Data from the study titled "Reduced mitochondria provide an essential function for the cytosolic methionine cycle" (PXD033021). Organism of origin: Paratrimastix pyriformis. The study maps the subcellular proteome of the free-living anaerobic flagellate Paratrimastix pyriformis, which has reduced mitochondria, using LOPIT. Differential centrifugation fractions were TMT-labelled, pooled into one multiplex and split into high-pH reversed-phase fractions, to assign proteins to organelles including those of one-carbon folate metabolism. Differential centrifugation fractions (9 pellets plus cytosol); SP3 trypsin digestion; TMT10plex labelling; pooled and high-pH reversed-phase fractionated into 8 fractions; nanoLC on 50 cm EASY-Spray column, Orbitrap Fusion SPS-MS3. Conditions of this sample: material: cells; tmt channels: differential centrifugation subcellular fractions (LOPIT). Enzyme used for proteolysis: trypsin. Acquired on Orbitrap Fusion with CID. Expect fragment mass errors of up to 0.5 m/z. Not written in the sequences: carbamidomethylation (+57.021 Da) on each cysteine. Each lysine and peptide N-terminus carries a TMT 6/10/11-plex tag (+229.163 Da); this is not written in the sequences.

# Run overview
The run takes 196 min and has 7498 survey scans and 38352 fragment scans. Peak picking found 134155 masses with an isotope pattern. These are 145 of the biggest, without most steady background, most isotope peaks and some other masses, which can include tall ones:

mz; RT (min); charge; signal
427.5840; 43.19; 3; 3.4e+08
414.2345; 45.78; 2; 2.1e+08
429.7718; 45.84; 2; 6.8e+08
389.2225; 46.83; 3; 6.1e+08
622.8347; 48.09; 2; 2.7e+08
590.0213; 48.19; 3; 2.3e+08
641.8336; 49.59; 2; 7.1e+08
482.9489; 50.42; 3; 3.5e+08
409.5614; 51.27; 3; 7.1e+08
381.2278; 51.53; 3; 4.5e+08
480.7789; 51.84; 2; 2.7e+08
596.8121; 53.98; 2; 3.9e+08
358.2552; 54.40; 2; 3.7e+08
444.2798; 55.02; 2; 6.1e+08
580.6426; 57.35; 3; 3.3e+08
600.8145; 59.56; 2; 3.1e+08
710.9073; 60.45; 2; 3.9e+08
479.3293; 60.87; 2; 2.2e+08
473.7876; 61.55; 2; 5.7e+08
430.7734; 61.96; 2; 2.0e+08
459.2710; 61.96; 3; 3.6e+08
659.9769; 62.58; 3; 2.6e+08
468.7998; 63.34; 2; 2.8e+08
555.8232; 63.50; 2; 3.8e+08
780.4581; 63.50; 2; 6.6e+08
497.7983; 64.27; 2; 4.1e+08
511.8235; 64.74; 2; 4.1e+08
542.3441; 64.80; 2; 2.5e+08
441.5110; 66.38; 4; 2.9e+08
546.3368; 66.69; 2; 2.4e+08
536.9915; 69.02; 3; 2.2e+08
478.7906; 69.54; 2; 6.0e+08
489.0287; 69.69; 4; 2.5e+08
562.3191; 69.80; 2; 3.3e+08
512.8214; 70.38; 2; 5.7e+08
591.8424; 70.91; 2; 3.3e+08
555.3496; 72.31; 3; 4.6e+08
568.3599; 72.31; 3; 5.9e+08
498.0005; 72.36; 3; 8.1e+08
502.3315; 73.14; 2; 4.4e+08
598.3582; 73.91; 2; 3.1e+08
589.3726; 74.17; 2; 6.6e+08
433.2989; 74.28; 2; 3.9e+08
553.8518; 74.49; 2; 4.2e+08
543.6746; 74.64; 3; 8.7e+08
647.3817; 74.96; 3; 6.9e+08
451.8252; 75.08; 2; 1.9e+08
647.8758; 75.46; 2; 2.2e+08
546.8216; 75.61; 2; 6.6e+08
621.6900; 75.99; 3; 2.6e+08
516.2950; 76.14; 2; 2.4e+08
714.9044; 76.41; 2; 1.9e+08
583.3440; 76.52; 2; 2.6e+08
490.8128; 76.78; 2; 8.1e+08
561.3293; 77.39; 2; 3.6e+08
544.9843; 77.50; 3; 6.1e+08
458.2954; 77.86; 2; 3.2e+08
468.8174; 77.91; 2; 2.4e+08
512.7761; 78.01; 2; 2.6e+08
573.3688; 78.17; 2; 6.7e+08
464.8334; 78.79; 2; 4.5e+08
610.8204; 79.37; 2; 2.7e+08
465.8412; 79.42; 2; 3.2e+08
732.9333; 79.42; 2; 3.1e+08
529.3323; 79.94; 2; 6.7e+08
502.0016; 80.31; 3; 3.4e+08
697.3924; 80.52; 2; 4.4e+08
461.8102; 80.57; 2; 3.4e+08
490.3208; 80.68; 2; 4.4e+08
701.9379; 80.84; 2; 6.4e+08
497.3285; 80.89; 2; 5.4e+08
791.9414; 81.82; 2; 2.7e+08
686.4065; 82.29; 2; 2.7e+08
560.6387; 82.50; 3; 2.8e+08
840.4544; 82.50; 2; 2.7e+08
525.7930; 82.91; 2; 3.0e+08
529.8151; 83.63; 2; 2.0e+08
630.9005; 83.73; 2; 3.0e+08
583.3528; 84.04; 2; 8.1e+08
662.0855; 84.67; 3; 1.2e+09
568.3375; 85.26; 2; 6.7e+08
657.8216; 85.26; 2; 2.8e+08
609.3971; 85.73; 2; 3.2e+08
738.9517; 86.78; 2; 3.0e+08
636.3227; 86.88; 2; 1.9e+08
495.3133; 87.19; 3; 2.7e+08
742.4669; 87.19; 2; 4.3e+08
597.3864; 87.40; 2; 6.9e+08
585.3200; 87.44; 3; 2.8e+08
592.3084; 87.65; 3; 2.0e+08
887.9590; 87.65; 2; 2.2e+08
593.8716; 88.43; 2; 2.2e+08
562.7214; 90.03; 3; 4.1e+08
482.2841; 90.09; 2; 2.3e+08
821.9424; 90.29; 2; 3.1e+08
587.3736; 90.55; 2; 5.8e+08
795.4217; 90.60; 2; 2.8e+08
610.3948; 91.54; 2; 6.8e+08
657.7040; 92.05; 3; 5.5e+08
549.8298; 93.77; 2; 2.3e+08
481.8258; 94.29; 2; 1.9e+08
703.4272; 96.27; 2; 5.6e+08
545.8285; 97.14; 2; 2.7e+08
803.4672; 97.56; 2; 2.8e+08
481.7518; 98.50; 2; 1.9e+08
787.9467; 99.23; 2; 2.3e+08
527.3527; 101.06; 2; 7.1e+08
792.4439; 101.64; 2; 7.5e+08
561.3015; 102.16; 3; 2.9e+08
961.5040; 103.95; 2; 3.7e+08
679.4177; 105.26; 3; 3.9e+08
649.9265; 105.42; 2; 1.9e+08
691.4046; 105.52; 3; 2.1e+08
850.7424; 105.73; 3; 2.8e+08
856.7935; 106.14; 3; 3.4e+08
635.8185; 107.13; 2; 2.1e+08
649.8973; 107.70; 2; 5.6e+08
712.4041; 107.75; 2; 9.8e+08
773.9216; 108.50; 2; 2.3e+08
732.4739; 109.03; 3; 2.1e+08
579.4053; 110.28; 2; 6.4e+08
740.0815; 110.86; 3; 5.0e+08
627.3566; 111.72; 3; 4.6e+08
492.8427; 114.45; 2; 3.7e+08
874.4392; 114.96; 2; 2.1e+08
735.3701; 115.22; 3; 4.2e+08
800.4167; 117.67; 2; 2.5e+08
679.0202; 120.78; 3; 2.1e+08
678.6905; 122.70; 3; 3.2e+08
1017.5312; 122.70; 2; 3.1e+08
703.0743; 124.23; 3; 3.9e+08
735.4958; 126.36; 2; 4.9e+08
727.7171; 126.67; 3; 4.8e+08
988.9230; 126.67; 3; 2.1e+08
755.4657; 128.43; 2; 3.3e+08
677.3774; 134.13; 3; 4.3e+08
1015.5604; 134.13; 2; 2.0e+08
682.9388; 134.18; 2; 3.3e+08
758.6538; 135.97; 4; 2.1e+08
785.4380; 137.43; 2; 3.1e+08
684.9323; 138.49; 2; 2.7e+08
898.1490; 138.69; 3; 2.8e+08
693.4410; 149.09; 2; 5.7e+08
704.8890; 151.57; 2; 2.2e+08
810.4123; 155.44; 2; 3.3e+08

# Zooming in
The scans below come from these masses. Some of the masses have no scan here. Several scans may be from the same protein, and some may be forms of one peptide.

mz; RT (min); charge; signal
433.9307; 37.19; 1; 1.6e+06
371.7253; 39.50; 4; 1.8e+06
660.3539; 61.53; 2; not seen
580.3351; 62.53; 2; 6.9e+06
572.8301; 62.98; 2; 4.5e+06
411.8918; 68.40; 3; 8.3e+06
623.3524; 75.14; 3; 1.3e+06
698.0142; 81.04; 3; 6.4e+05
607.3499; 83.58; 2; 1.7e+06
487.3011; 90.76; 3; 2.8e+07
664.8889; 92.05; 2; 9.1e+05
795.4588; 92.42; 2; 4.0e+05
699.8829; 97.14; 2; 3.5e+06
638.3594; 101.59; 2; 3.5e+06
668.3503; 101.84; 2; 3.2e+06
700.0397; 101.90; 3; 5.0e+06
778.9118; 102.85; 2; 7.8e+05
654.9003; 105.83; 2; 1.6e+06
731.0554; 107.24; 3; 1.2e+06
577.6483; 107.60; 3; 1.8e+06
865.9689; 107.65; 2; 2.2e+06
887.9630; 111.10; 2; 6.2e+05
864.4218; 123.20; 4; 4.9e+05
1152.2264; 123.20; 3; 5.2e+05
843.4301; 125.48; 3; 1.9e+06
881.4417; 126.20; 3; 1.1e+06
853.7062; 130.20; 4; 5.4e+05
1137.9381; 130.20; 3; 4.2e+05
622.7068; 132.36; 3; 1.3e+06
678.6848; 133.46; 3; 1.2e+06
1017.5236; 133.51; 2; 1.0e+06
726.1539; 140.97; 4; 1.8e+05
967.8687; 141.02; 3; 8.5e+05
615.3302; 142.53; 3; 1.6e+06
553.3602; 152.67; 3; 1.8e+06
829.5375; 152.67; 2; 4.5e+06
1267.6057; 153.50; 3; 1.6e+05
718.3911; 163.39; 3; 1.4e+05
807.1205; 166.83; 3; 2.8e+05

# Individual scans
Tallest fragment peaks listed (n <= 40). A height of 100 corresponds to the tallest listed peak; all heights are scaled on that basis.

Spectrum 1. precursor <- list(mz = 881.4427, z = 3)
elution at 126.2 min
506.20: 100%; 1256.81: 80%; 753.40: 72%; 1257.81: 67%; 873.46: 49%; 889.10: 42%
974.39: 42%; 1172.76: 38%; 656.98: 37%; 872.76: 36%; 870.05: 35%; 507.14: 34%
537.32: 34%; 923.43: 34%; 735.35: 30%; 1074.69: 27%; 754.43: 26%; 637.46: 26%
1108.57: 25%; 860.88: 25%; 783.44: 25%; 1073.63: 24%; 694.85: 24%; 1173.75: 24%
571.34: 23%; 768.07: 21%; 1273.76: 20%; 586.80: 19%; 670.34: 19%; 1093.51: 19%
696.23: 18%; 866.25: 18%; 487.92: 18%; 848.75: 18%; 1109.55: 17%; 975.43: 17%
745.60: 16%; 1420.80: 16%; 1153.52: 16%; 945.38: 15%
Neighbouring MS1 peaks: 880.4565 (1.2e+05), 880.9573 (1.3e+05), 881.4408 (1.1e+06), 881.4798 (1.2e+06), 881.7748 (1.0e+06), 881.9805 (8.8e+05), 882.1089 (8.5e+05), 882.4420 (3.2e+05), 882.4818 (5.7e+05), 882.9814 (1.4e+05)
Proposed peptide: DLNCEIVVTGGFGQGLGTQEYR
Match confidence: confident
Interpreted peaks: 487.92 b6++ | 586.80 b8++ | 637.46 b9++ | 656.98 y12++ | 694.85 b11++ | 696.23 y5 | 753.40 y6 | 754.43 y6 13C | 768.07 b12++ | 860.88 b14++ | 866.25 y7 | 889.10 b15++ | 923.43 y8 | 945.38 b16++ | 974.39 b6 or b17++ | 1073.63 b7 | 1093.51 y20++ | 1108.57 y10 | 1109.55 y10 13C | 1153.52 b20++ | 1172.76 b8 | 1173.75 b8 13C | 1273.76 b9

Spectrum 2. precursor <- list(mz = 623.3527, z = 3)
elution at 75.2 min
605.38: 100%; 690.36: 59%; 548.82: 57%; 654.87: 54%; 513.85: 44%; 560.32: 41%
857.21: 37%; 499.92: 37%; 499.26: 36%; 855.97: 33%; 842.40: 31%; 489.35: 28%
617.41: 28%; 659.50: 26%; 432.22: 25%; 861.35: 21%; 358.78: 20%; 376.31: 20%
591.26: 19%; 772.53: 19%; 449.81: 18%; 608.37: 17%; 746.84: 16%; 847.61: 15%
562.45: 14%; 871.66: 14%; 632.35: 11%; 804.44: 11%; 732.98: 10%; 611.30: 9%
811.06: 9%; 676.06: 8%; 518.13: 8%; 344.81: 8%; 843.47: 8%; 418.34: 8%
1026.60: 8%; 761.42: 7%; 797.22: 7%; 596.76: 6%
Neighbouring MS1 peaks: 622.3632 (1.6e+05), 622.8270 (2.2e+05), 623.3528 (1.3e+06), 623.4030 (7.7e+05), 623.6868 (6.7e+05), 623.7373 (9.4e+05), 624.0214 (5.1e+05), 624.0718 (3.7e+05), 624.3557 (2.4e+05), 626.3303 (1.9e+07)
Proposed peptide: KEFYPLNGGTQR
Match confidence: confident
Interpreted peaks: 358.78 b2++ | 432.22 b3++ | 513.85 b4++ | 518.13 y5 | 562.45 b5++ | 617.41 precursor-H2O+++ | 632.35 y6 | 676.06 b7++ | 732.98 b9++ | 842.40 y8 | 843.47 y8 13C | 847.61 b11++ | 1026.60 b4

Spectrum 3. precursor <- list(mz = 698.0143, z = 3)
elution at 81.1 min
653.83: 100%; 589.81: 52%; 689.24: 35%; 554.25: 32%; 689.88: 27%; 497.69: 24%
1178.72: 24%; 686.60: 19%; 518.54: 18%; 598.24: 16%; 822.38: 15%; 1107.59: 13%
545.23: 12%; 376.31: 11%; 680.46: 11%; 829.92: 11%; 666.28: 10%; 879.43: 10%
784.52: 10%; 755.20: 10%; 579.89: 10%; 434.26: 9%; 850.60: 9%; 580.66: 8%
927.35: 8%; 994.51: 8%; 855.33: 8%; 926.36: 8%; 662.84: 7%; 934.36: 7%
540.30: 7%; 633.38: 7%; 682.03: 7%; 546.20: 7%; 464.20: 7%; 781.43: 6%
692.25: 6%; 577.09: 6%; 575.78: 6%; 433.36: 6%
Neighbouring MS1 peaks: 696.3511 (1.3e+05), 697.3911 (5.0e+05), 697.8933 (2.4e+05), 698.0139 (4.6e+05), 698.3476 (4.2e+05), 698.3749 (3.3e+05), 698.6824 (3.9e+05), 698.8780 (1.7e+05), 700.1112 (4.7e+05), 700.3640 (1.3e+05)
Proposed peptide: SFIGQGDTMAANHVMQR
Match confidence: fairly confident
Interpreted peaks: 434.26 y3 | 464.20 b2 | 518.54 b8++ | 579.89 y10++ | 666.28 y12++ | 692.25 precursor-H2O+++ | 784.52 y6 | 829.92 b14++ | 855.33 y7 | 879.43 y16-H2O++ | 926.36 y8 | 934.36 b7

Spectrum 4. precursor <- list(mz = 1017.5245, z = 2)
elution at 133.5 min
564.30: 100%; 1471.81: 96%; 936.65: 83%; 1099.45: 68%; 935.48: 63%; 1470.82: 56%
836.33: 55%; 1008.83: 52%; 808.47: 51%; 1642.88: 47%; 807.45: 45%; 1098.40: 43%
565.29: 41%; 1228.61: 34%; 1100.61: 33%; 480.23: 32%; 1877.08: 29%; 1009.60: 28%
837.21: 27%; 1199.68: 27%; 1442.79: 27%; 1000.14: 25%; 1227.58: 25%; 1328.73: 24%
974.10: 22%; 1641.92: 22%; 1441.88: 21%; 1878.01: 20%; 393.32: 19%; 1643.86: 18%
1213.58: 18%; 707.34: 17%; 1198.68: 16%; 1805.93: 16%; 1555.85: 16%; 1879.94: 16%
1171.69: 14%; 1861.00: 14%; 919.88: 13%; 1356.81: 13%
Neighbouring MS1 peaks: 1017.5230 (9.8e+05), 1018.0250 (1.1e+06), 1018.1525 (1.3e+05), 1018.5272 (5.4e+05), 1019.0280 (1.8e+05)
Proposed peptide: YSINEVYEGADYILR
Match confidence: confident
Interpreted peaks: 393.32 b1 | 480.23 b2 | 564.30 y4 | 707.34 b4 | 807.45 y7 | 808.47 a5 | 836.33 b5 | 837.21 b5 13C | 935.48 b6 | 936.65 y8 | 1008.83 precursor-H2O++ | 1098.40 b7 | 1099.45 y9 | 1100.61 y9 13C | 1198.68 y10 | 1199.68 a8 | 1227.58 b8 | 1441.88 y12 | 1470.82 b11 | 1641.92 y14

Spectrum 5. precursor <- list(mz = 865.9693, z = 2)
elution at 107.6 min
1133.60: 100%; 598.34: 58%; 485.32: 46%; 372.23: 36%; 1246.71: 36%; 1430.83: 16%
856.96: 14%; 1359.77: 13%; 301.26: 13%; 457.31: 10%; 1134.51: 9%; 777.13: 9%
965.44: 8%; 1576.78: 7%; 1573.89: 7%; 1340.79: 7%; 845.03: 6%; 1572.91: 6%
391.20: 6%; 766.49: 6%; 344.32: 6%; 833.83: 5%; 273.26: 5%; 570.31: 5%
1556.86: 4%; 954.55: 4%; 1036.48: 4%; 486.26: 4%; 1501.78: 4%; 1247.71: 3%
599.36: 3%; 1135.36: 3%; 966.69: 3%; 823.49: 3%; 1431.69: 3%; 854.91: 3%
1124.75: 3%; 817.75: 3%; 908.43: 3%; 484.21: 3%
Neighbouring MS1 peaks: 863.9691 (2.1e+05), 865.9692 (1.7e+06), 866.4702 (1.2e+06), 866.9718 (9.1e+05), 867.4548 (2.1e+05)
Proposed peptide: AAILPAGMGLSESER
Match confidence: confident
Interpreted peaks: 273.26 a1 | 301.26 b1 | 344.32 a2 | 372.23 b2 | 391.20 y3 | 457.31 a3 | 485.32 b3 | 486.26 b3 13C | 570.31 a4 | 598.34 b4 | 599.36 b4 13C | 766.49 b6 | 823.49 b7 | 856.96 precursor-H2O++ | 908.43 y8 | 954.55 b8 | 965.44 y9 | 1036.48 y10 | 1124.75 b10 | 1133.60 y11 | 1134.51 y11 13C | 1246.71 y12 | 1247.71 y12 13C | 1340.79 b12 | 1359.77 y13 | 1430.83 y14 | 1431.69 y14 13C | 1556.86 b14

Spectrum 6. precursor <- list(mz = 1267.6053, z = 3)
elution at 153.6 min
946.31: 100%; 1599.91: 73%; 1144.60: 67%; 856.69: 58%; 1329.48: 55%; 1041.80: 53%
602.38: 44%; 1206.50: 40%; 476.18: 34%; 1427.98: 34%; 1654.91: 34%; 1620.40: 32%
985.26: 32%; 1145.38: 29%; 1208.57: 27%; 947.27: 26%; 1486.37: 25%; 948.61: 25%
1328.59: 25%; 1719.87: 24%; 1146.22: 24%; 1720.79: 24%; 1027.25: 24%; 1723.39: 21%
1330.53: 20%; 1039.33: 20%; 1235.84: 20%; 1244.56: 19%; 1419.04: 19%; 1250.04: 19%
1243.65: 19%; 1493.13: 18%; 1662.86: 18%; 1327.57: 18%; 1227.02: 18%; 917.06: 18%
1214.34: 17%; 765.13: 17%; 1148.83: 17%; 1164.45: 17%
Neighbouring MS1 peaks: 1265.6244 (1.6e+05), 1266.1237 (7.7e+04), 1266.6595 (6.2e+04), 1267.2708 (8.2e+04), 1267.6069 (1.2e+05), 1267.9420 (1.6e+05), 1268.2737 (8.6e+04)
Proposed peptide: MDEPEDERPGPLDGEAIPESFDWAAVDGGLLSR at M+1
Match confidence: fairly confident
Interpreted peaks: 476.18 b2 | 602.38 y6 | 917.06 y17++ | 946.31 b6 | 947.27 b6 13C | 1144.60 y11 | 1208.57 y23++ | 1328.59 b9 or b22++ | 1427.98 y27++ | 1493.13 b25++ | 1599.91 b27++ | 1662.86 y31++ | 1719.87 y16 | 1720.79 y16 13C

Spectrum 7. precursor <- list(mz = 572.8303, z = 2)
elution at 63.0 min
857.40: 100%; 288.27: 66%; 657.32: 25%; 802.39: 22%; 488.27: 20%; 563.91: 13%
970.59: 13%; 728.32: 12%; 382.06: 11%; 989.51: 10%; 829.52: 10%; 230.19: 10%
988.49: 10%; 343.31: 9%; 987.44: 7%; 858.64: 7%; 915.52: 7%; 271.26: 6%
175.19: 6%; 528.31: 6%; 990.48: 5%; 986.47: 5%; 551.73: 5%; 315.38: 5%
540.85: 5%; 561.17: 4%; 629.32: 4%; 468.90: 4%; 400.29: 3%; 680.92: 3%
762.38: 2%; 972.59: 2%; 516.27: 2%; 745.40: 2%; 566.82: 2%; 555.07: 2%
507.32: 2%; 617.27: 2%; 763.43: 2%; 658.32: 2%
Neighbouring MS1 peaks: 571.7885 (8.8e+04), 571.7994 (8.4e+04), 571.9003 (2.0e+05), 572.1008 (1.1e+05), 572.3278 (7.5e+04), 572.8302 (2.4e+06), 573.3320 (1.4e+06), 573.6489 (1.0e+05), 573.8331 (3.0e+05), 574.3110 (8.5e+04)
Proposed peptide: IGQEAELR
Match confidence: confident
Interpreted peaks: 175.19 y1 | 271.26 y2-NH3 | 288.27 y2 | 315.38 a1 | 343.31 b1 | 382.06 b2-H2O | 488.27 y4 | 528.31 b3 | 563.91 precursor-H2O++ | 617.27 y5 | 629.32 a4 | 657.32 b4 | 658.32 b4 13C | 728.32 b5 | 745.40 y6 | 802.39 y7 | 829.52 a6 | 857.40 b6 | 970.59 b7

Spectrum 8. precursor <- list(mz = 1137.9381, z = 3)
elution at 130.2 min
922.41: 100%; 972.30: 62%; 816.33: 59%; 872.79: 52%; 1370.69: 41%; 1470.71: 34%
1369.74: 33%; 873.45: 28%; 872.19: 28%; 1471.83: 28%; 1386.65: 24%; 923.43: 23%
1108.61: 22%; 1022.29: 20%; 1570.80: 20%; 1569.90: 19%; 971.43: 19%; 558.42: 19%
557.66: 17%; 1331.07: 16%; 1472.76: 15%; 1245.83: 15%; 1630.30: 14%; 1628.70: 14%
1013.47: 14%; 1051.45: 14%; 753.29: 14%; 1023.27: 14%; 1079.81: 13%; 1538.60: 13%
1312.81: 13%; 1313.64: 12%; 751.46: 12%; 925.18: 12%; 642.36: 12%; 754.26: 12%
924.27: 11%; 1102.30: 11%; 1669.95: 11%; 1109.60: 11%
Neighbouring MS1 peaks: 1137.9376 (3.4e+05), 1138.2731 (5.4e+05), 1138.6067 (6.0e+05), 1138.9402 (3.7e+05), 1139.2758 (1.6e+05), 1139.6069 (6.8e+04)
Relative to scan 1, the neutral mass is about 769.49 Da heavier. The peaks in common include that scan's y6 and y10. Shifted by that mass, divided by the ion's charge: scan 1's b6++ to 872.79 (b11++ here), b8++ to 971.43 (b13++ here), b9++ to 1022.29 (b14++ here).
Proposed peptide: IIADKDLNCEIVVTGGFGQGLGTQEYR
Match confidence: confident
Interpreted peaks: 642.36 b4 | 751.46 b9++ | 753.29 y6 | 816.33 b10++ | 872.79 b11++ | 922.41 b12++ | 971.43 b13++ | 1022.29 b14++ | 1051.45 y9 | 1108.61 y10 | 1109.60 y10 13C | 1312.81 y12 | 1313.64 y12 13C | 1369.74 y13 | 1470.71 y14 | 1471.83 y14 13C | 1569.90 y15 | 1570.80 y15 13C

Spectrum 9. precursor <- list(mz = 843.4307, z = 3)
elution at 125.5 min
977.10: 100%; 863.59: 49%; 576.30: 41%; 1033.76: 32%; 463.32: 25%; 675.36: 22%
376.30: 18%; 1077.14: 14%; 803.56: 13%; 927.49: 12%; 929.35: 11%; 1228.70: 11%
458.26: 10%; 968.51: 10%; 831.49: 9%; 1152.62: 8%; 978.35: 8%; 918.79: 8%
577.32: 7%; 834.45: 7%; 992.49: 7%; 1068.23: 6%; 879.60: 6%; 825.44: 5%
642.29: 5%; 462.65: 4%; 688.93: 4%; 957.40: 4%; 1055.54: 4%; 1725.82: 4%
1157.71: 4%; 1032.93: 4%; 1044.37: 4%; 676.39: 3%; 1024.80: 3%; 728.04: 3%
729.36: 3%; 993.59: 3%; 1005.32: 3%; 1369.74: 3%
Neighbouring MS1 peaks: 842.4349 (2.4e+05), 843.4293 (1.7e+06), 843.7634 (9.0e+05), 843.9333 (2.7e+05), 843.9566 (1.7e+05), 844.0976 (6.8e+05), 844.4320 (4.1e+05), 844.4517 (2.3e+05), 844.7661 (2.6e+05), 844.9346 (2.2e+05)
Proposed peptide: QFMNELCGCENLQVISK
Match confidence: confident
Interpreted peaks: 376.30 y1 | 463.32 y2 | 576.30 y3 | 577.32 y3 13C | 675.36 y4 | 688.93 y10++ | 803.56 y5 | 825.44 y12++ | 863.59 b12++ | 879.60 b5 | 927.49 b13++ | 977.10 b14++ | 992.49 b6 | 993.59 b6 13C | 1033.76 b15++ | 1068.23 b16-H2O++ | 1077.14 b16++ or y16-H2O++ | 1152.62 b7 | 1369.74 b9 | 1725.82 b12

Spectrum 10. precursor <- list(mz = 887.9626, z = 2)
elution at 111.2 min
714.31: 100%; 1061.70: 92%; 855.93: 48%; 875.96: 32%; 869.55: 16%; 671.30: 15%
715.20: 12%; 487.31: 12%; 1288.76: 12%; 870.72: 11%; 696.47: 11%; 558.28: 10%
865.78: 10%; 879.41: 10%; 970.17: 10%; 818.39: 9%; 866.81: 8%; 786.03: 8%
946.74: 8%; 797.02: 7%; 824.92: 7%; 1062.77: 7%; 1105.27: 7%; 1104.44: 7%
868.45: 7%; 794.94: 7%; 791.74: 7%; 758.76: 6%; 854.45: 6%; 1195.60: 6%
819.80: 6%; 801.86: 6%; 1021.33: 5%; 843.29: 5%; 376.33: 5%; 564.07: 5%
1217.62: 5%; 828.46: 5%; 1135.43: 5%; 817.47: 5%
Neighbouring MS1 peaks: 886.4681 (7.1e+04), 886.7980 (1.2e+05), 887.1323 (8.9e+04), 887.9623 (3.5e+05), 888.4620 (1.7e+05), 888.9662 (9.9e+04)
Proposed peptide: QEAIFGADPLEEAR
Match confidence: confident
Interpreted peaks: 487.31 b2 | 558.28 b3 | 671.30 b4 | 696.47 y6-H2O | 714.31 y6 | 715.20 y6 13C | 818.39 b5 | 946.74 b7 | 1061.70 b8 | 1062.77 b8 13C | 1104.44 y10 | 1217.62 y11 | 1288.76 y12

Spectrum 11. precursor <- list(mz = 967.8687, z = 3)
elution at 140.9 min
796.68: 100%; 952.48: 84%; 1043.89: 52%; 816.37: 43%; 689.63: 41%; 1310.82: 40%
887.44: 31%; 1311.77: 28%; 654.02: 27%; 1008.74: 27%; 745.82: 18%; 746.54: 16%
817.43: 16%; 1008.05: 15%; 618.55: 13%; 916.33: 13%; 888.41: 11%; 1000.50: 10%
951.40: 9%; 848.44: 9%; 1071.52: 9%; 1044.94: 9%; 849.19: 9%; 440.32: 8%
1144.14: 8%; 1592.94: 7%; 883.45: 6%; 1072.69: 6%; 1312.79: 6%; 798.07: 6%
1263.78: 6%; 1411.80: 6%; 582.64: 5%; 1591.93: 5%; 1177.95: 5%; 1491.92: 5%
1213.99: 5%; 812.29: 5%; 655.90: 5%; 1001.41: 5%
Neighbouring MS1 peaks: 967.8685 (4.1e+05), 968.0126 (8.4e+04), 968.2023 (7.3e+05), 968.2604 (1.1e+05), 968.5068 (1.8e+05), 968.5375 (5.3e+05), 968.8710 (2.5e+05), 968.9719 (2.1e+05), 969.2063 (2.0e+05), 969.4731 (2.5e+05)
Proposed peptide: TESPPAAPIAAAALTPAAAIAPAVATSDR
Match confidence: fairly confident
Interpreted peaks: 618.55 b11++ | 654.02 b12++ | 655.90 y14++ | 689.63 b13++ | 745.82 b14++ | 796.68 b15++ | 812.29 b6 | 816.37 y8 | 817.43 y8 13C | 883.45 b7 | 887.44 y9 | 888.41 y9 13C | 916.33 b18++ | 951.40 b19++ | 952.48 a8 or y21-H2O++ | 1000.50 y10 | 1001.41 y10 13C | 1008.05 b20++ | 1043.89 b21++ | 1071.52 y11 | 1072.69 y11 13C | 1177.95 y26++ | 1310.82 y14 | 1311.77 y14 13C | 1411.80 y15 | 1591.93 b15

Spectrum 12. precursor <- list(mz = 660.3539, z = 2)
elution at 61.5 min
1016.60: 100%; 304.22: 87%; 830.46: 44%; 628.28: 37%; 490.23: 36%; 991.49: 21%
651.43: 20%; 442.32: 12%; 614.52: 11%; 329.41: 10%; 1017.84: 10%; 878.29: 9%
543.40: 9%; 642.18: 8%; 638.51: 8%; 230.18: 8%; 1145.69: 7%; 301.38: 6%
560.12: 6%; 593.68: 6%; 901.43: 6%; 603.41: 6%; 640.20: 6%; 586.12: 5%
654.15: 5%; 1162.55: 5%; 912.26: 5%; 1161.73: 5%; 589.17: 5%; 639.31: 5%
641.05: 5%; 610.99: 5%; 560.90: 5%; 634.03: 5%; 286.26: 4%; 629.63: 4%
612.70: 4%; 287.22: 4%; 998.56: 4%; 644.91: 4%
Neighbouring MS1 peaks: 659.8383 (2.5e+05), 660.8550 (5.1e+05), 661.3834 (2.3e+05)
Proposed peptide: VITATDADER
Match confidence: confident
Interpreted peaks: 286.26 y2-H2O | 301.38 a1 | 304.22 y2 | 329.41 b1 | 442.32 b2 | 490.23 y4 | 543.40 b3 | 614.52 b4 | 651.43 precursor-H2O++ | 830.46 b6 | 878.29 y8 | 901.43 b7 | 991.49 y9 | 998.56 b8-H2O | 1016.60 b8 | 1145.69 b9

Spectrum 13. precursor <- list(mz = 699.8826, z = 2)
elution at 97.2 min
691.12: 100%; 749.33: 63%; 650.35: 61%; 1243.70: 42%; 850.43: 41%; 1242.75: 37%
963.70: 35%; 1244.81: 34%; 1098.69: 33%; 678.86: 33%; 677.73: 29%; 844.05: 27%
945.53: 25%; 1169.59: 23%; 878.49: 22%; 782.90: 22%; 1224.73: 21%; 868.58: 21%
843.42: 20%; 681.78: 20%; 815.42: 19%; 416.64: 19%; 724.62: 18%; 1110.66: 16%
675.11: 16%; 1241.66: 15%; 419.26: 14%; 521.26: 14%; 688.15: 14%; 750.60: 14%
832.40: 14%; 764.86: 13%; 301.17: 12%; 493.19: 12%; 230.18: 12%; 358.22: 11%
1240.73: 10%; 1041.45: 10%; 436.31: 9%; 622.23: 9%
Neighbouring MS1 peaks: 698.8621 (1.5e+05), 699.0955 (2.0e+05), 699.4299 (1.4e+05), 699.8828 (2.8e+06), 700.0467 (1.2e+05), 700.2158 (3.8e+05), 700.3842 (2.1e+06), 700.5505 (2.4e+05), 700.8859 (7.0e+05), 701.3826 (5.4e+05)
Proposed peptide: AGYEVTIFNR
Match confidence: confident
Interpreted peaks: 301.17 b1 | 358.22 b2 | 419.26 y3-NH3 | 436.31 y3 | 493.19 a3 | 521.26 b3 | 622.23 a4 | 650.35 y5 or b4 | 691.12 precursor-H2O++ | 749.33 y6 or b5 | 832.40 b6-H2O | 850.43 b6 | 878.49 y7 | 945.53 b7-H2O | 963.70 b7 | 1041.45 y8 | 1098.69 y9 | 1110.66 b8 | 1224.73 b9

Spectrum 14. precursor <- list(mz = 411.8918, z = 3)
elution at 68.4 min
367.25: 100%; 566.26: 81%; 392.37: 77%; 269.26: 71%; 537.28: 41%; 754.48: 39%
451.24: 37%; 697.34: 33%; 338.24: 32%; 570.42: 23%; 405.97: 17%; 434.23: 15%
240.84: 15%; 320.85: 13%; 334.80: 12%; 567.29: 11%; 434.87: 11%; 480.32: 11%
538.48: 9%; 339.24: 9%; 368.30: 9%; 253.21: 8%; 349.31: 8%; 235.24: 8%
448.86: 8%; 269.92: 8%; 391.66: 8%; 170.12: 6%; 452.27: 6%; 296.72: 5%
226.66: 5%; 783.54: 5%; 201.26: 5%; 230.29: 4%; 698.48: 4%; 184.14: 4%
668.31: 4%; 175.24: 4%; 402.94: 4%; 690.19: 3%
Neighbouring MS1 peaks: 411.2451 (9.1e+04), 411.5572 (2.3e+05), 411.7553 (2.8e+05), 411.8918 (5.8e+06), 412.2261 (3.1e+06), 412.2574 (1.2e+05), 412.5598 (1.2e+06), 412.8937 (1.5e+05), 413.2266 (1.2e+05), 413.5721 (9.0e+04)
Proposed peptide: HLGMDIYR
Match confidence: confident
Interpreted peaks: 175.24 y1 | 184.14 b1++ | 240.84 b2++ | 269.26 b3++ | 334.80 b4++ | 338.24 y2 | 349.31 y5++ | 367.25 b1 | 368.30 b1 13C | 392.37 b5++ | 405.97 precursor-H2O+++ | 434.23 y7++ or y3-NH3 | 448.86 b6++ | 451.24 y3 | 480.32 b2 | 537.28 b3 | 566.26 y4 | 567.29 y4 13C | 668.31 b4 | 697.34 y5 | 698.48 y5 13C | 754.48 y6 | 783.54 b5

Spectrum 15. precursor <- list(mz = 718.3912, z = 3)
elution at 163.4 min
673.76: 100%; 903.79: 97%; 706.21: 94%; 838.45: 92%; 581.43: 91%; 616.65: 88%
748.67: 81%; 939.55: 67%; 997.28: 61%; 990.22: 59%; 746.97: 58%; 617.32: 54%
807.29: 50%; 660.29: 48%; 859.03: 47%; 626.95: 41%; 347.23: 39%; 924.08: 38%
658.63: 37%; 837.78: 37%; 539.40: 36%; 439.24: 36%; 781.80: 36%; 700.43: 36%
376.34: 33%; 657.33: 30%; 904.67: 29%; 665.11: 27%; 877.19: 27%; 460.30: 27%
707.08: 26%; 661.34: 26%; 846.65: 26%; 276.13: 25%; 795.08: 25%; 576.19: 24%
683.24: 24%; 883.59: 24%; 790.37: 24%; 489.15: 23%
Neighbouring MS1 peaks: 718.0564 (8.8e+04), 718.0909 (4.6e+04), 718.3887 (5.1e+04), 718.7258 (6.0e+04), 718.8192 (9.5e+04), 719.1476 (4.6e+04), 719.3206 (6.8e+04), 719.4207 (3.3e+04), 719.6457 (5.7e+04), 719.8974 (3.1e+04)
Proposed peptide: M(ox)LIDQEDAALFSLLATR at M+1
Match confidence: fairly confident
Interpreted peaks: 276.13 y2 | 347.23 y3 | 460.30 y4 | 581.43 b8++ | 616.65 b9++ | 660.29 y6 | 661.34 y6 13C | 673.76 b10++ | 746.97 b11++ | 790.37 b12++ or y7-NH3 | 807.29 y7 | 846.65 b13++ or b5 | 903.79 b14++

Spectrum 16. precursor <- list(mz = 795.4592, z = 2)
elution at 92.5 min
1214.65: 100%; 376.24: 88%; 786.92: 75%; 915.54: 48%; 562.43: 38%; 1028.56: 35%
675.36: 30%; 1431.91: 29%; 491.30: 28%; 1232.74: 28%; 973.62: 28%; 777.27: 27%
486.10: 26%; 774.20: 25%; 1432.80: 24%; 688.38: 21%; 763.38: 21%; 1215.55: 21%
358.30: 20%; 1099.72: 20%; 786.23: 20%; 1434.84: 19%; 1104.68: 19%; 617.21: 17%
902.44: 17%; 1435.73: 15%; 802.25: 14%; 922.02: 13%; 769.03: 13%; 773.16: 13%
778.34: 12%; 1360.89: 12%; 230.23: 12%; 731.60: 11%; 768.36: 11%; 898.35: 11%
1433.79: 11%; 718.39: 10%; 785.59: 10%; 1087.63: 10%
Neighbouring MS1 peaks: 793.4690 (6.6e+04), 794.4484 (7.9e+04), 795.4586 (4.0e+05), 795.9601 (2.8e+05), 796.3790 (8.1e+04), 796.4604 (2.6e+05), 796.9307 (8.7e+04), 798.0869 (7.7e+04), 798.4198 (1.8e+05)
Proposed peptide: QQMANIIADK
Match confidence: confident
Interpreted peaks: 358.30 b1 or y1-H2O | 376.24 y1 | 491.30 y2 | 562.43 y3 | 617.21 b3 or y9++ | 675.36 y4 | 688.38 b4 | 786.92 precursor-H2O++ | 902.44 y6 | 915.54 b6 | 973.62 y7 | 1028.56 b7 | 1087.63 y8-NH3 | 1099.72 b8 | 1104.68 y8 | 1214.65 b9 | 1215.55 b9 13C | 1232.74 y9

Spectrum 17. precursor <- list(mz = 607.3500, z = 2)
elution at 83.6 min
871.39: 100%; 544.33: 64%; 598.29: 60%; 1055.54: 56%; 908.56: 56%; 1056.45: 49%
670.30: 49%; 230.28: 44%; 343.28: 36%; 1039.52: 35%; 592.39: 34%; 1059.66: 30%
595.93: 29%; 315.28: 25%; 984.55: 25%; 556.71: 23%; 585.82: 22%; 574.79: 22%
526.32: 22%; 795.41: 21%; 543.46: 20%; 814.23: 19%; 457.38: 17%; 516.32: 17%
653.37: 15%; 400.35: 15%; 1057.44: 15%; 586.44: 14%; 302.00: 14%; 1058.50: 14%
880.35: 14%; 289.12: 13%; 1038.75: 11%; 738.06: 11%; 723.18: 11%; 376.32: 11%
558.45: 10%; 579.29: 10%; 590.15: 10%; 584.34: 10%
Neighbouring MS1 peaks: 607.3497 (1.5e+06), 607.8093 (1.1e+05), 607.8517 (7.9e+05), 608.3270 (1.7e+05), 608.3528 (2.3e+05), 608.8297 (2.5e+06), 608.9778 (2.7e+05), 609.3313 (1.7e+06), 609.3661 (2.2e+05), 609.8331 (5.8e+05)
Proposed peptide: LGGSPPGLMR
Match confidence: confident
Interpreted peaks: 289.12 y2-NH3 | 315.28 a1 | 343.28 b1 | 400.35 b2 | 457.38 b3 | 516.32 a4 | 526.32 b4-H2O | 544.33 b4 | 598.29 precursor-H2O++ | 653.37 y6-NH3 | 670.30 y6 | 795.41 b7 | 871.39 y9 | 908.56 b8 | 1039.52 b9

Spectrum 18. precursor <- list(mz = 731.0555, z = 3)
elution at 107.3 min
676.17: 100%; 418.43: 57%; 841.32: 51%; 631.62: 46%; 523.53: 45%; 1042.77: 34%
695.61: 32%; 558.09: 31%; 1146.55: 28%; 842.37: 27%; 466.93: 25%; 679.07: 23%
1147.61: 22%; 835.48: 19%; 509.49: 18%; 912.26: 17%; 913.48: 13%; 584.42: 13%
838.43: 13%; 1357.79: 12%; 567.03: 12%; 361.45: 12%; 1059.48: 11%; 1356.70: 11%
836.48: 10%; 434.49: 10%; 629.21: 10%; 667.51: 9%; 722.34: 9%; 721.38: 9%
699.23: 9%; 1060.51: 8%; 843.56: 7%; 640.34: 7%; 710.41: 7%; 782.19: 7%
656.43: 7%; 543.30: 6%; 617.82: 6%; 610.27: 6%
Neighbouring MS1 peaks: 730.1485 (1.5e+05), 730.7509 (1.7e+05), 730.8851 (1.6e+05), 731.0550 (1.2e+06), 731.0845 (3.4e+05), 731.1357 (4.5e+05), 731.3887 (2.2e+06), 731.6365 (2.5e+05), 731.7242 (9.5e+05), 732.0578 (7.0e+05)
Proposed peptide: QLLHNPISFAPDYYQR
Match confidence: confident
Interpreted peaks: 361.45 b4++ | 418.43 b5++ | 466.93 b6++ | 523.53 b7++ | 558.09 b8-H2O++ | 567.03 b8++ | 584.42 b3 | 629.21 y4 | 631.62 b9-H2O++ | 640.34 b9++ | 676.17 b10++ | 679.07 y11++ | 721.38 b4 | 782.19 b12++ | 835.48 b5 | 836.48 b5 13C | 841.32 y6 | 842.37 y6 13C | 1059.48 y8 | 1060.51 y8 13C | 1146.55 y9 | 1147.61 y9 13C | 1356.70 y11

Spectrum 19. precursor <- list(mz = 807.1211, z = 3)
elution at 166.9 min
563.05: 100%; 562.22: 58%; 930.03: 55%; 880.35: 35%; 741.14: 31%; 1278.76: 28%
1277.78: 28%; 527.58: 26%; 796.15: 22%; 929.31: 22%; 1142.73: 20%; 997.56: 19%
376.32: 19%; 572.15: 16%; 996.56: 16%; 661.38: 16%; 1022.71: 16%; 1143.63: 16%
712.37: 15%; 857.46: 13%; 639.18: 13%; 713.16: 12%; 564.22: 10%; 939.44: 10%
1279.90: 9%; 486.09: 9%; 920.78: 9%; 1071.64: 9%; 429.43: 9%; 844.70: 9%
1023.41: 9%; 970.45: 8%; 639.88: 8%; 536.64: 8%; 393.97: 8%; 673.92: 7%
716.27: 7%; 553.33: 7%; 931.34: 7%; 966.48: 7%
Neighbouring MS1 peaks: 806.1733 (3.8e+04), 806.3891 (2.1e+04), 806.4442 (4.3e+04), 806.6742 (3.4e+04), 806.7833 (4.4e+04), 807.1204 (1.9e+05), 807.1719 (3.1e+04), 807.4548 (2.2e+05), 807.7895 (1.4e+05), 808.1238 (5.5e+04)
Proposed peptide: TDPTAAALTAPALGMFVWK
Match confidence: confident
Interpreted peaks: 376.32 y1 | 393.97 b6++ | 429.43 b7++ | 527.58 b9-H2O++ | 536.64 b9++ | 562.22 y2 | 563.05 b10-H2O++ | 572.15 b10++ | 639.18 y9++ | 661.38 y3 | 712.37 b13++ | 716.27 y11-H2O++ | 741.14 b14++ | 857.46 b7 | 880.35 b16++ | 920.78 b17-H2O++ | 939.44 y5 or y16++ | 970.45 b8 | 996.56 y6 | 1022.71 b18++ | 1071.64 b9 | 1142.73 b10 | 1143.63 b10 13C | 1277.78 y9 | 1278.76 y9 13C

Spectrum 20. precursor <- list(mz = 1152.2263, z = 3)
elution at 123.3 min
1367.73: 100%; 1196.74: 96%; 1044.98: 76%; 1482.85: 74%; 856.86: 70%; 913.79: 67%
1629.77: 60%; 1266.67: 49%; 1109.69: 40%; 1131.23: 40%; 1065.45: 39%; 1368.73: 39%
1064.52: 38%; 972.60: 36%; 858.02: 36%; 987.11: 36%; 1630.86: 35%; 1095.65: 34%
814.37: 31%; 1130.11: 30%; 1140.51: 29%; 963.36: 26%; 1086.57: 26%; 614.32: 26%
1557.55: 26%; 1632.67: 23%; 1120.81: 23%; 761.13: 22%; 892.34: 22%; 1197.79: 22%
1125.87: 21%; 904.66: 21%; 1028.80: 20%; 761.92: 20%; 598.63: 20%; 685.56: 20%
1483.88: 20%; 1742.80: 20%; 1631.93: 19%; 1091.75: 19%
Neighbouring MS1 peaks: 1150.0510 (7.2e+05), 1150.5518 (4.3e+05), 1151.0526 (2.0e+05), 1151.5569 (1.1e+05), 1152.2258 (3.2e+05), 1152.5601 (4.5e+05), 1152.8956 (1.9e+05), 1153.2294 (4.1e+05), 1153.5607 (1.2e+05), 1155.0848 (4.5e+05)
Proposed peptide: LATVAEGTHSPYQQLFDTSDTAMSEEQLR
Match confidence: confident
Interpreted peaks: 614.32 b4 | 685.56 b5 | 856.86 b14++ | 892.34 y7 | 904.66 b15-H2O++ | 913.79 b15++ | 963.36 y8 | 972.60 b8 | 987.11 b16++ | 1044.98 b17++ | 1064.52 y9 | 1091.75 b9-H2O | 1109.69 b9 | 1196.74 b10 | 1197.79 b10 13C | 1266.67 y11 | 1367.73 y12 | 1368.73 y12 13C | 1482.85 y13 | 1483.88 y13 13C | 1629.77 y14 | 1630.86 y14 13C | 1742.80 y15

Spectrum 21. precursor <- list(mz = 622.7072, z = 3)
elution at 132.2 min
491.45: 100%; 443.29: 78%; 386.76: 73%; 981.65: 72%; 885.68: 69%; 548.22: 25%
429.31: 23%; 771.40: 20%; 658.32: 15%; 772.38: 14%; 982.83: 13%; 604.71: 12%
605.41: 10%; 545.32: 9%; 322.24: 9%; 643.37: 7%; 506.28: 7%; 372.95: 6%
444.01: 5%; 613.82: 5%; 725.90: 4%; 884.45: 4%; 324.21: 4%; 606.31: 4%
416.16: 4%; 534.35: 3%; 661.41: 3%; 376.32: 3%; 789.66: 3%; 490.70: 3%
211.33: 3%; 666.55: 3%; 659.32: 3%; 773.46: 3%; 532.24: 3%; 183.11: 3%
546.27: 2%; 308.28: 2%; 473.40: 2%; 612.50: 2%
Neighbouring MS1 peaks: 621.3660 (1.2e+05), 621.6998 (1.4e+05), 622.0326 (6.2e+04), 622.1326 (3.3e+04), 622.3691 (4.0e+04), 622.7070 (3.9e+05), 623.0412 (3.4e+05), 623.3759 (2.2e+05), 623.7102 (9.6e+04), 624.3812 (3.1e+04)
Proposed peptide: YLHEIPILIEQLR
Match confidence: confident
Interpreted peaks: 322.24 b3++ | 416.16 y3 | 491.45 y8++ | 506.28 b2 | 545.32 y4 | 546.27 y4 13C | 548.22 b7++ or y9++ | 604.71 b8++ | 612.50 y10++ | 643.37 b3 | 658.32 y5 | 659.32 y5 13C | 661.41 b9++ | 725.90 b10++ | 771.40 y6 | 884.45 y7 | 981.65 y8 | 982.83 y8 13C

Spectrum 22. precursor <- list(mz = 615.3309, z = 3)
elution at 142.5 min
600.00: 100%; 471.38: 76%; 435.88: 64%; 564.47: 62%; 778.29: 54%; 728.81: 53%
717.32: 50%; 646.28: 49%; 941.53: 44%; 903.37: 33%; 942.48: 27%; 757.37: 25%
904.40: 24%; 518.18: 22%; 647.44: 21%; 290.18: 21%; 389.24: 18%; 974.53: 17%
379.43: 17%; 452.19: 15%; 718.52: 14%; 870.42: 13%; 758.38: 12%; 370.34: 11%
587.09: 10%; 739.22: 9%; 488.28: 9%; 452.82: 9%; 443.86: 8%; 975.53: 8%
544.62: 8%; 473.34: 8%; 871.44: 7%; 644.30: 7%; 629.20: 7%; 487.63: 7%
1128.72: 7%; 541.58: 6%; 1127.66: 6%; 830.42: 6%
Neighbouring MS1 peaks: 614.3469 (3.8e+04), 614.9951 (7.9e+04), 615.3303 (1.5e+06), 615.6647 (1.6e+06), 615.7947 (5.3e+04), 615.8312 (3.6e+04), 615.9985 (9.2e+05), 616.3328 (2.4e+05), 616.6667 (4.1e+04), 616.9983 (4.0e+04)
Proposed peptide: no confident match

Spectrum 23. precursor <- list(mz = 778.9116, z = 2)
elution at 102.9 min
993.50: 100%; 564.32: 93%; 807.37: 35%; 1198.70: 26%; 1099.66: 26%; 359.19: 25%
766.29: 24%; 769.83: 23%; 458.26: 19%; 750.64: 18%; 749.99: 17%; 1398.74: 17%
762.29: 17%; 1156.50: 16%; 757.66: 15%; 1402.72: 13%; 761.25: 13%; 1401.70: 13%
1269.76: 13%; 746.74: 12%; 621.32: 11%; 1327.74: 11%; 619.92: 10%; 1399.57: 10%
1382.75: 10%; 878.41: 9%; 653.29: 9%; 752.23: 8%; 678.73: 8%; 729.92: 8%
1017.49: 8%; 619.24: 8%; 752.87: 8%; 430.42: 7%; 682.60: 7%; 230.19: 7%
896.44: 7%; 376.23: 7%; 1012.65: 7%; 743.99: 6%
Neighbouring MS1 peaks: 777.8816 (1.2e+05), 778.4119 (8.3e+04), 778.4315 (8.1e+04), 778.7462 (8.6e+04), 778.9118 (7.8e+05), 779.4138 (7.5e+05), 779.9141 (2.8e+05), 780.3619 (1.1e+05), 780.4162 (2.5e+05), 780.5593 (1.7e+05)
Compared with scan 4, the neutral mass is about 477.23 Da lighter. Shared peaks include scan 4's y4, y7, y9 and y10. Shifted by that mass: that scan's b5 to 359.19 (b1 here), b6 to 458.26 (b2 here), b7 to 621.32 (b3 here), b11 to 993.50 (b7 here).
Proposed peptide: EVYEGADYILR
Match confidence: confident
Interpreted peaks: 359.19 b1 | 430.42 a2 | 458.26 b2 | 564.32 y4 | 621.32 b3 | 750.64 y6 or b4 | 769.83 precursor-H2O++ | 807.37 y7 | 878.41 b6 | 993.50 b7 | 1099.66 y9 | 1156.50 b8 | 1198.70 y10 | 1269.76 b9 | 1382.75 b10

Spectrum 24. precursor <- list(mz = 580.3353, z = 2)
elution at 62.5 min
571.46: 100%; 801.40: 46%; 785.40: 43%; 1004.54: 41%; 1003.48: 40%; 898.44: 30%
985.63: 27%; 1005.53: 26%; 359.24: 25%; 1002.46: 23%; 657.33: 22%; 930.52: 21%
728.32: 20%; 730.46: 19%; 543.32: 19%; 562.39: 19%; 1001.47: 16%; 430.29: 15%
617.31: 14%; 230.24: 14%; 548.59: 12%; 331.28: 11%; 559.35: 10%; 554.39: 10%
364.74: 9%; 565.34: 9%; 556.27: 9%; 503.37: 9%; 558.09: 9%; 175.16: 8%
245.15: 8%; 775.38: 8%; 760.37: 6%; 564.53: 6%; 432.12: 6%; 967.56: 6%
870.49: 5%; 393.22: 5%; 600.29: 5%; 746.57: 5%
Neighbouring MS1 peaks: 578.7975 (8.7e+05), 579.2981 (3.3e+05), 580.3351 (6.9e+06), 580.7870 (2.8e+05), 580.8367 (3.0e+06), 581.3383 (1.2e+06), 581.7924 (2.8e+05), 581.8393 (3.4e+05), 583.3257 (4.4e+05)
Proposed peptide: EALNAGLSR
Match confidence: confident
Interpreted peaks: 175.16 y1 | 245.15 y2-NH3 | 331.28 a1 | 359.24 b1 | 430.29 b2 | 432.12 y4 | 503.37 y5 | 543.32 b3 | 571.46 precursor-H2O++ | 600.29 y6-NH3 | 617.31 y6 | 657.33 b4 | 728.32 b5 | 730.46 y7 | 785.40 b6 | 801.40 y8 | 870.49 a7 | 898.44 b7 | 967.56 b8-H2O | 985.63 b8

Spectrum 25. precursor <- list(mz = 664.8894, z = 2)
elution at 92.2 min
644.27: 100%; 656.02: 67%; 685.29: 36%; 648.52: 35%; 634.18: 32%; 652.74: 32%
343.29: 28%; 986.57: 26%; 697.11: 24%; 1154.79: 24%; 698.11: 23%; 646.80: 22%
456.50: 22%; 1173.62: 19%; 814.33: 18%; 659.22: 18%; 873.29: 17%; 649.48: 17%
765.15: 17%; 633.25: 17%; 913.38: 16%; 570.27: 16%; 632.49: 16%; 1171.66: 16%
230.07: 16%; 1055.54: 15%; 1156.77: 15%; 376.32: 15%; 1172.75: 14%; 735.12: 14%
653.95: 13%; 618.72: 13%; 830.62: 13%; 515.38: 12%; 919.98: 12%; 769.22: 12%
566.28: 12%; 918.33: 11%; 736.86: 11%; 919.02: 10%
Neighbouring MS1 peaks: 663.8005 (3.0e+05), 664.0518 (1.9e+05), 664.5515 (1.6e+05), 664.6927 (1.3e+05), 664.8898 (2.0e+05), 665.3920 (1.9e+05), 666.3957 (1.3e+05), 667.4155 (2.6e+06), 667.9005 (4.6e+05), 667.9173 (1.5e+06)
Proposed peptide: LLNDEVAAVR
Match confidence: confident
Interpreted peaks: 343.29 b1 | 515.38 y5 | 570.27 b3 | 644.27 y6 | 656.02 precursor-H2O++ | 685.29 b4 | 814.33 b5 | 873.29 y8 | 913.38 b6 | 986.57 y9 | 1055.54 b8

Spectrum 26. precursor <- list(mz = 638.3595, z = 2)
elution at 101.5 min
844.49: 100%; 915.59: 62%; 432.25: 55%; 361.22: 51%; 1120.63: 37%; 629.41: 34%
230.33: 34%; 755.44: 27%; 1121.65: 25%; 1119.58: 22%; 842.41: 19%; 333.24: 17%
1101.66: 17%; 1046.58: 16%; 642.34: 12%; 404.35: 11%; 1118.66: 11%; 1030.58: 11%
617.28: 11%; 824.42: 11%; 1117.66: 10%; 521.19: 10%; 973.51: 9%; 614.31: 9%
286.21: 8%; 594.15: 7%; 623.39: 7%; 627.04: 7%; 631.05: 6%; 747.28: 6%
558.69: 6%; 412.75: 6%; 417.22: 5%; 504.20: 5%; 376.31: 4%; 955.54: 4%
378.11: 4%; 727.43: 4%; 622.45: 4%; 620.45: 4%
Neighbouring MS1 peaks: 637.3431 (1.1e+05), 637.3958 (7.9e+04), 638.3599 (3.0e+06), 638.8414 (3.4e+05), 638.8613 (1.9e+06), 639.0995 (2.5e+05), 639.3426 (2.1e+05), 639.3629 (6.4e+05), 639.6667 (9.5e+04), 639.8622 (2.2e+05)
Proposed peptide: MAPLISMGAR
Match confidence: confident
Interpreted peaks: 286.21 y3-NH3 | 333.24 a1 | 361.22 b1 | 404.35 a2 | 417.22 y4-NH3 | 432.25 b2 | 504.20 y5-NH3 | 521.19 y5 | 614.31 a4 | 617.28 y6-NH3 | 629.41 precursor-H2O++ | 642.34 b4 | 727.43 a5 | 747.28 y7 | 755.44 b5 | 824.42 b6-H2O | 842.41 b6 | 844.49 y8 | 915.59 y9 | 955.54 b7-H2O | 973.51 b7 | 1030.58 b8 | 1101.66 b9

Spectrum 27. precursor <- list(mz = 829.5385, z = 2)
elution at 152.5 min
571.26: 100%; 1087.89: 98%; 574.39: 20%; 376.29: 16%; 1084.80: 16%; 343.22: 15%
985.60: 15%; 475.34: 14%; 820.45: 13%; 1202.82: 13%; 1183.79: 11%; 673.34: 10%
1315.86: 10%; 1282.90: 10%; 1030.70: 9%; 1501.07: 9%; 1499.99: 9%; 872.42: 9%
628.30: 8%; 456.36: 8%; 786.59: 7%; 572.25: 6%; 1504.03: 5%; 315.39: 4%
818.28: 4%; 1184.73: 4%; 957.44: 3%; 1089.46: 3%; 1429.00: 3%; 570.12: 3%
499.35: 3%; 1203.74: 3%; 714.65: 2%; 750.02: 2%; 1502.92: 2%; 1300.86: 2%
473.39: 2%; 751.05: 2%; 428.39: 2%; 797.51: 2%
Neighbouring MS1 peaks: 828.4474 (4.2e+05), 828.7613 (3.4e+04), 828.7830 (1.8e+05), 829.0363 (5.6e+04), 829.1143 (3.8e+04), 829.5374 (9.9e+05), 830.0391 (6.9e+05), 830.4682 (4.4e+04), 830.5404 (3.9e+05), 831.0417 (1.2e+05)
Proposed peptide: LLDGPFLVVVK
Match confidence: confident
Interpreted peaks: 315.39 a1 | 343.22 b1 | 376.29 y1 | 428.39 a2 | 456.36 b2 | 475.34 y2 | 571.26 b3 | 572.25 b3 13C | 574.39 y3 | 628.30 b4 | 673.34 y4 | 786.59 y5 | 820.45 precursor-H2O++ | 872.42 b6 | 985.60 b7 | 1030.70 y7 | 1084.80 b8 | 1087.89 y8 | 1183.79 b9 | 1202.82 y9 | 1203.74 y9 13C | 1282.90 b10 | 1315.86 y10

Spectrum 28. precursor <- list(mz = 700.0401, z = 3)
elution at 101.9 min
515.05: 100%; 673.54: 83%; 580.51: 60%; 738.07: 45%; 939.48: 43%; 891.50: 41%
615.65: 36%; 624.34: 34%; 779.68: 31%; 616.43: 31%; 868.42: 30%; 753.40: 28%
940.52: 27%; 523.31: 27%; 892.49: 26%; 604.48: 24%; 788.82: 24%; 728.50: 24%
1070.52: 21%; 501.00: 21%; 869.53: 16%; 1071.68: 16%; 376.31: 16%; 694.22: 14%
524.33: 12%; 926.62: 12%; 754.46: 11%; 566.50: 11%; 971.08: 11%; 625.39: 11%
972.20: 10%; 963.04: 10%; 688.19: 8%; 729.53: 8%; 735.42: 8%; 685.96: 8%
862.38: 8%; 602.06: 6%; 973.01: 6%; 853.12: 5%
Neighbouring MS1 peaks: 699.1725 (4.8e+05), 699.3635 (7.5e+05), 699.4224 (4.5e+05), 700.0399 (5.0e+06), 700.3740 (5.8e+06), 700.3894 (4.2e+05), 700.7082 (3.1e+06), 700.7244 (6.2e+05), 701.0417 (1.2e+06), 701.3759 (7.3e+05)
Proposed peptide: TNLGIYHMADETFK
Match confidence: confident
Interpreted peaks: 376.31 y1 | 515.05 b7++ | 523.31 y2 | 524.33 y2 13C | 580.51 b8++ | 604.48 y8++ | 615.65 b9++ | 624.34 y3 | 625.39 y3 13C | 673.54 b10++ | 685.96 y9++ | 694.22 precursor-H2O+++ | 728.50 b5 | 729.53 b5 13C | 735.42 y4-H2O | 738.07 b11++ | 753.40 y4 | 754.46 y4 13C | 788.82 b12++ | 853.12 b13-H2O++ | 862.38 b13++ | 868.42 y5 | 869.53 y5 13C | 891.50 b6 | 892.49 b6 13C | 939.48 y6 | 940.52 y6 13C | 1070.52 y7 | 1071.68 y7 13C

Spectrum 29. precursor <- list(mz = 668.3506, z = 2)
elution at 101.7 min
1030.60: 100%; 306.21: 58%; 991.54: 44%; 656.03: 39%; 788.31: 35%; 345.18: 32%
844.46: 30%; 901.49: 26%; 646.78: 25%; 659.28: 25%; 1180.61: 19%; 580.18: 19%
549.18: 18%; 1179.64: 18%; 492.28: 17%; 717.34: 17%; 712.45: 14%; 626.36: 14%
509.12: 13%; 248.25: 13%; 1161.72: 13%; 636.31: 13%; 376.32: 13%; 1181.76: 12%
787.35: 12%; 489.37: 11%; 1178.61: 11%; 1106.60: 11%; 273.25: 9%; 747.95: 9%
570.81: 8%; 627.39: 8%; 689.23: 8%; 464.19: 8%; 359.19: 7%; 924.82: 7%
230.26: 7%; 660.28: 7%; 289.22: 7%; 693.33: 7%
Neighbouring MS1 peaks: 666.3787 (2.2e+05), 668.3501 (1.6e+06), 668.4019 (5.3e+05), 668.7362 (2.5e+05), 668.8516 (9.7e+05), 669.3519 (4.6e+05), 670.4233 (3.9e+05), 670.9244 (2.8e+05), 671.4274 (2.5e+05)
Proposed peptide: DFGPAALEMR
Match confidence: confident
Interpreted peaks: 289.22 y2-NH3 | 306.21 y2 | 345.18 b1 | 464.19 a2 | 492.28 b2 | 549.18 b3 | 659.28 precursor-H2O++ | 717.34 b5 | 787.35 y7 | 788.31 b6 | 844.46 y8 | 901.49 b7 | 991.54 y9 | 1030.60 b8 | 1161.72 b9

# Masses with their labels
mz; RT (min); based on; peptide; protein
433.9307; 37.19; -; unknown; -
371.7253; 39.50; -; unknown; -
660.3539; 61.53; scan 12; VITATDADER; Brefeldin A-inhibited guanine nucleotide-exchange protein 2 (A0ABQ8UZJ6)
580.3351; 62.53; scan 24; EALNAGLSR; Suppressor of Mek1 (A0ABQ8U9P0)
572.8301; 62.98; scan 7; IGQEAELR; Brefeldin A-inhibited guanine nucleotide-exchange protein 2 (A0ABQ8UZJ6)
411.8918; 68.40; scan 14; HLGMDIYR; Phosphatidylinositol phosphate kinase (A0ABQ8UEF2)
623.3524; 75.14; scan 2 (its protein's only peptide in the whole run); KEFYPLNGGTQR; C2 domain-containing protein (A0ABQ8UQL4) (rests on one peptide)
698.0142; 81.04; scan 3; SFIGQGDTMAANHVMQR; Suppressor of Mek1 (A0ABQ8U9P0)
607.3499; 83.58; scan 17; LGGSPPGLMR; RAD50-interacting protein 1 (A0ABQ8UML3)
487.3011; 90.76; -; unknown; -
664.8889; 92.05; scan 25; LLNDEVAAVR; Serine/threonine-protein phosphatase 4 regulatory subunit 4 (A0ABQ8UU34)
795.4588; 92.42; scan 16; QQMANIIADK; Trafficking protein particle complex subunit 8 (A0ABQ8UJE2)
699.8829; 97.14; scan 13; AGYEVTIFNR; 2-hydroxy-3-oxopropionate reductase (A0ABQ8UJZ9)
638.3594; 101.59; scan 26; MAPLISMGAR; 2-hydroxy-3-oxopropionate reductase (A0ABQ8UJZ9)
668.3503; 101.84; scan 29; DFGPAALEMR; Cytidine deaminase (A0ABQ8UWF9)
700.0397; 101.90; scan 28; TNLGIYHMADETFK; Trafficking protein particle complex subunit 8 (A0ABQ8UJE2)
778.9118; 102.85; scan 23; EVYEGADYILR; Trafficking protein particle complex subunit 8 (A0ABQ8UJE2)
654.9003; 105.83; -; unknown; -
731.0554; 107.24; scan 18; QLLHNPISFAPDYYQR; Suppressor of Mek1 (A0ABQ8U9P0)
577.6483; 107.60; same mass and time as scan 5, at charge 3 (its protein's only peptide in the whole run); AAILPAGMGLSESER; Transmembrane protein 115 (A0ABQ8UQ02) (rests on one peptide)
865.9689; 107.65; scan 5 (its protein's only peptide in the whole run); AAILPAGMGLSESER; Transmembrane protein 115 (A0ABQ8UQ02) (rests on one peptide)
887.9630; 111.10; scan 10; QEAIFGADPLEEAR; Brefeldin A-inhibited guanine nucleotide-exchange protein 2 (A0ABQ8UZJ6)
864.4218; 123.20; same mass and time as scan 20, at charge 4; LATVAEGTHSPYQQLFDTSDTAMSEEQLR; Brefeldin A-inhibited guanine nucleotide-exchange protein 2 (A0ABQ8UZJ6)
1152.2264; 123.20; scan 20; LATVAEGTHSPYQQLFDTSDTAMSEEQLR; Brefeldin A-inhibited guanine nucleotide-exchange protein 2 (A0ABQ8UZJ6)
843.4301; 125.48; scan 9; QFMNELCGCENLQVISK; Cytidine deaminase (A0ABQ8UWF9)
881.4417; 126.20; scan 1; DLNCEIVVTGGFGQGLGTQEYR; Trafficking protein particle complex subunit 8 (A0ABQ8UJE2)
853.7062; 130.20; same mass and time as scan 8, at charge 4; IIADKDLNCEIVVTGGFGQGLGTQEYR; Trafficking protein particle complex subunit 8 (A0ABQ8UJE2)
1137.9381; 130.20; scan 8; IIADKDLNCEIVVTGGFGQGLGTQEYR; Trafficking protein particle complex subunit 8 (A0ABQ8UJE2)
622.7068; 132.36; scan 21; YLHEIPILIEQLR; RAD50-interacting protein 1 (A0ABQ8UML3)
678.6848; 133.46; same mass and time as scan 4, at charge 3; YSINEVYEGADYILR; Trafficking protein particle complex subunit 8 (A0ABQ8UJE2)
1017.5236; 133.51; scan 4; YSINEVYEGADYILR; Trafficking protein particle complex subunit 8 (A0ABQ8UJE2)
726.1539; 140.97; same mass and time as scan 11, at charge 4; TESPPAAPIAAAALTPAAAIAPAVATSDR; Brefeldin A-inhibited guanine nucleotide-exchange protein 2 (A0ABQ8UZJ6)
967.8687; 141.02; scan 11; TESPPAAPIAAAALTPAAAIAPAVATSDR; Brefeldin A-inhibited guanine nucleotide-exchange protein 2 (A0ABQ8UZJ6)
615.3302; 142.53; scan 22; unknown; -
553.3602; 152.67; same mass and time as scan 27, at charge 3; LLDGPFLVVVK; Phosphatidylinositol phosphate kinase (A0ABQ8UEF2)
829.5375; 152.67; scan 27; LLDGPFLVVVK; Phosphatidylinositol phosphate kinase (A0ABQ8UEF2)
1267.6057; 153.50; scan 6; MDEPEDERPGPLDGEAIPESFDWAAVDGGLLSR at M+1; Brefeldin A-inhibited guanine nucleotide-exchange protein 2 (A0ABQ8UZJ6)
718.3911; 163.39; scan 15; M(ox)LIDQEDAALFSLLATR at M+1; Suppressor of Mek1 (A0ABQ8U9P0)
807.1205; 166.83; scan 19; TDPTAAALTAPALGMFVWK; Serine/threonine-protein phosphatase 4 regulatory subunit 4 (A0ABQ8UU34)

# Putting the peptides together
- Scans 1, 4, 8, 16, 23 and 28: 6 peptides of Trafficking protein particle complex subunit 8 (PAPYR_5739, A0ABQ8UJE2). These scans cover residues 244-272 and 329-360 of its 1241 residues.
- Scans 3, 15, 18 and 24: 4 peptides of Suppressor of Mek1 (PAPYR_10055, A0ABQ8U9P0). These scans cover residues 364-379, 699-715, 769-777 and 835-851 of its 1116 residues.
- Scans 6, 7, 10, 11, 12 and 20: 6 peptides of Brefeldin A-inhibited guanine nucleotide-exchange protein 2 (PAPYR_459, A0ABQ8UZJ6). These scans cover residues 1085-1113, 1161-1168, 1868-1896, 2049-2058, 2592-2605 and 2900-2932 of its 3062 residues.
- Scans 9 and 29: 2 peptides of Cytidine deaminase (PAPYR_1093, A0ABQ8UWF9). These scans cover residues 170-186 and 200-209 of its 323 residues.
- Scans 13 and 26: 2 peptides of 2-hydroxy-3-oxopropionate reductase (PAPYR_5753, A0ABQ8UJZ9). These scans cover residues 28-37 and 42-51 of its 323 residues.
- Scans 14 and 27: 2 peptides of Phosphatidylinositol phosphate kinase (PAPYR_7422, A0ABQ8UEF2). These scans cover residues 1569-1579 and 1587-1594 of its 1685 residues.
- Scans 17 and 21: 2 peptides of RAD50-interacting protein 1 (PAPYR_4774, A0ABQ8UML3). These scans cover residues 140-152 and 483-492 of its 780 residues.
- Scans 19 and 25: 2 peptides of Serine/threonine-protein phosphatase 4 regulatory subunit 4 (PAPYR_636, A0ABQ8UU34). These scans cover residues 251-260 and 296-314 of its 1052 residues.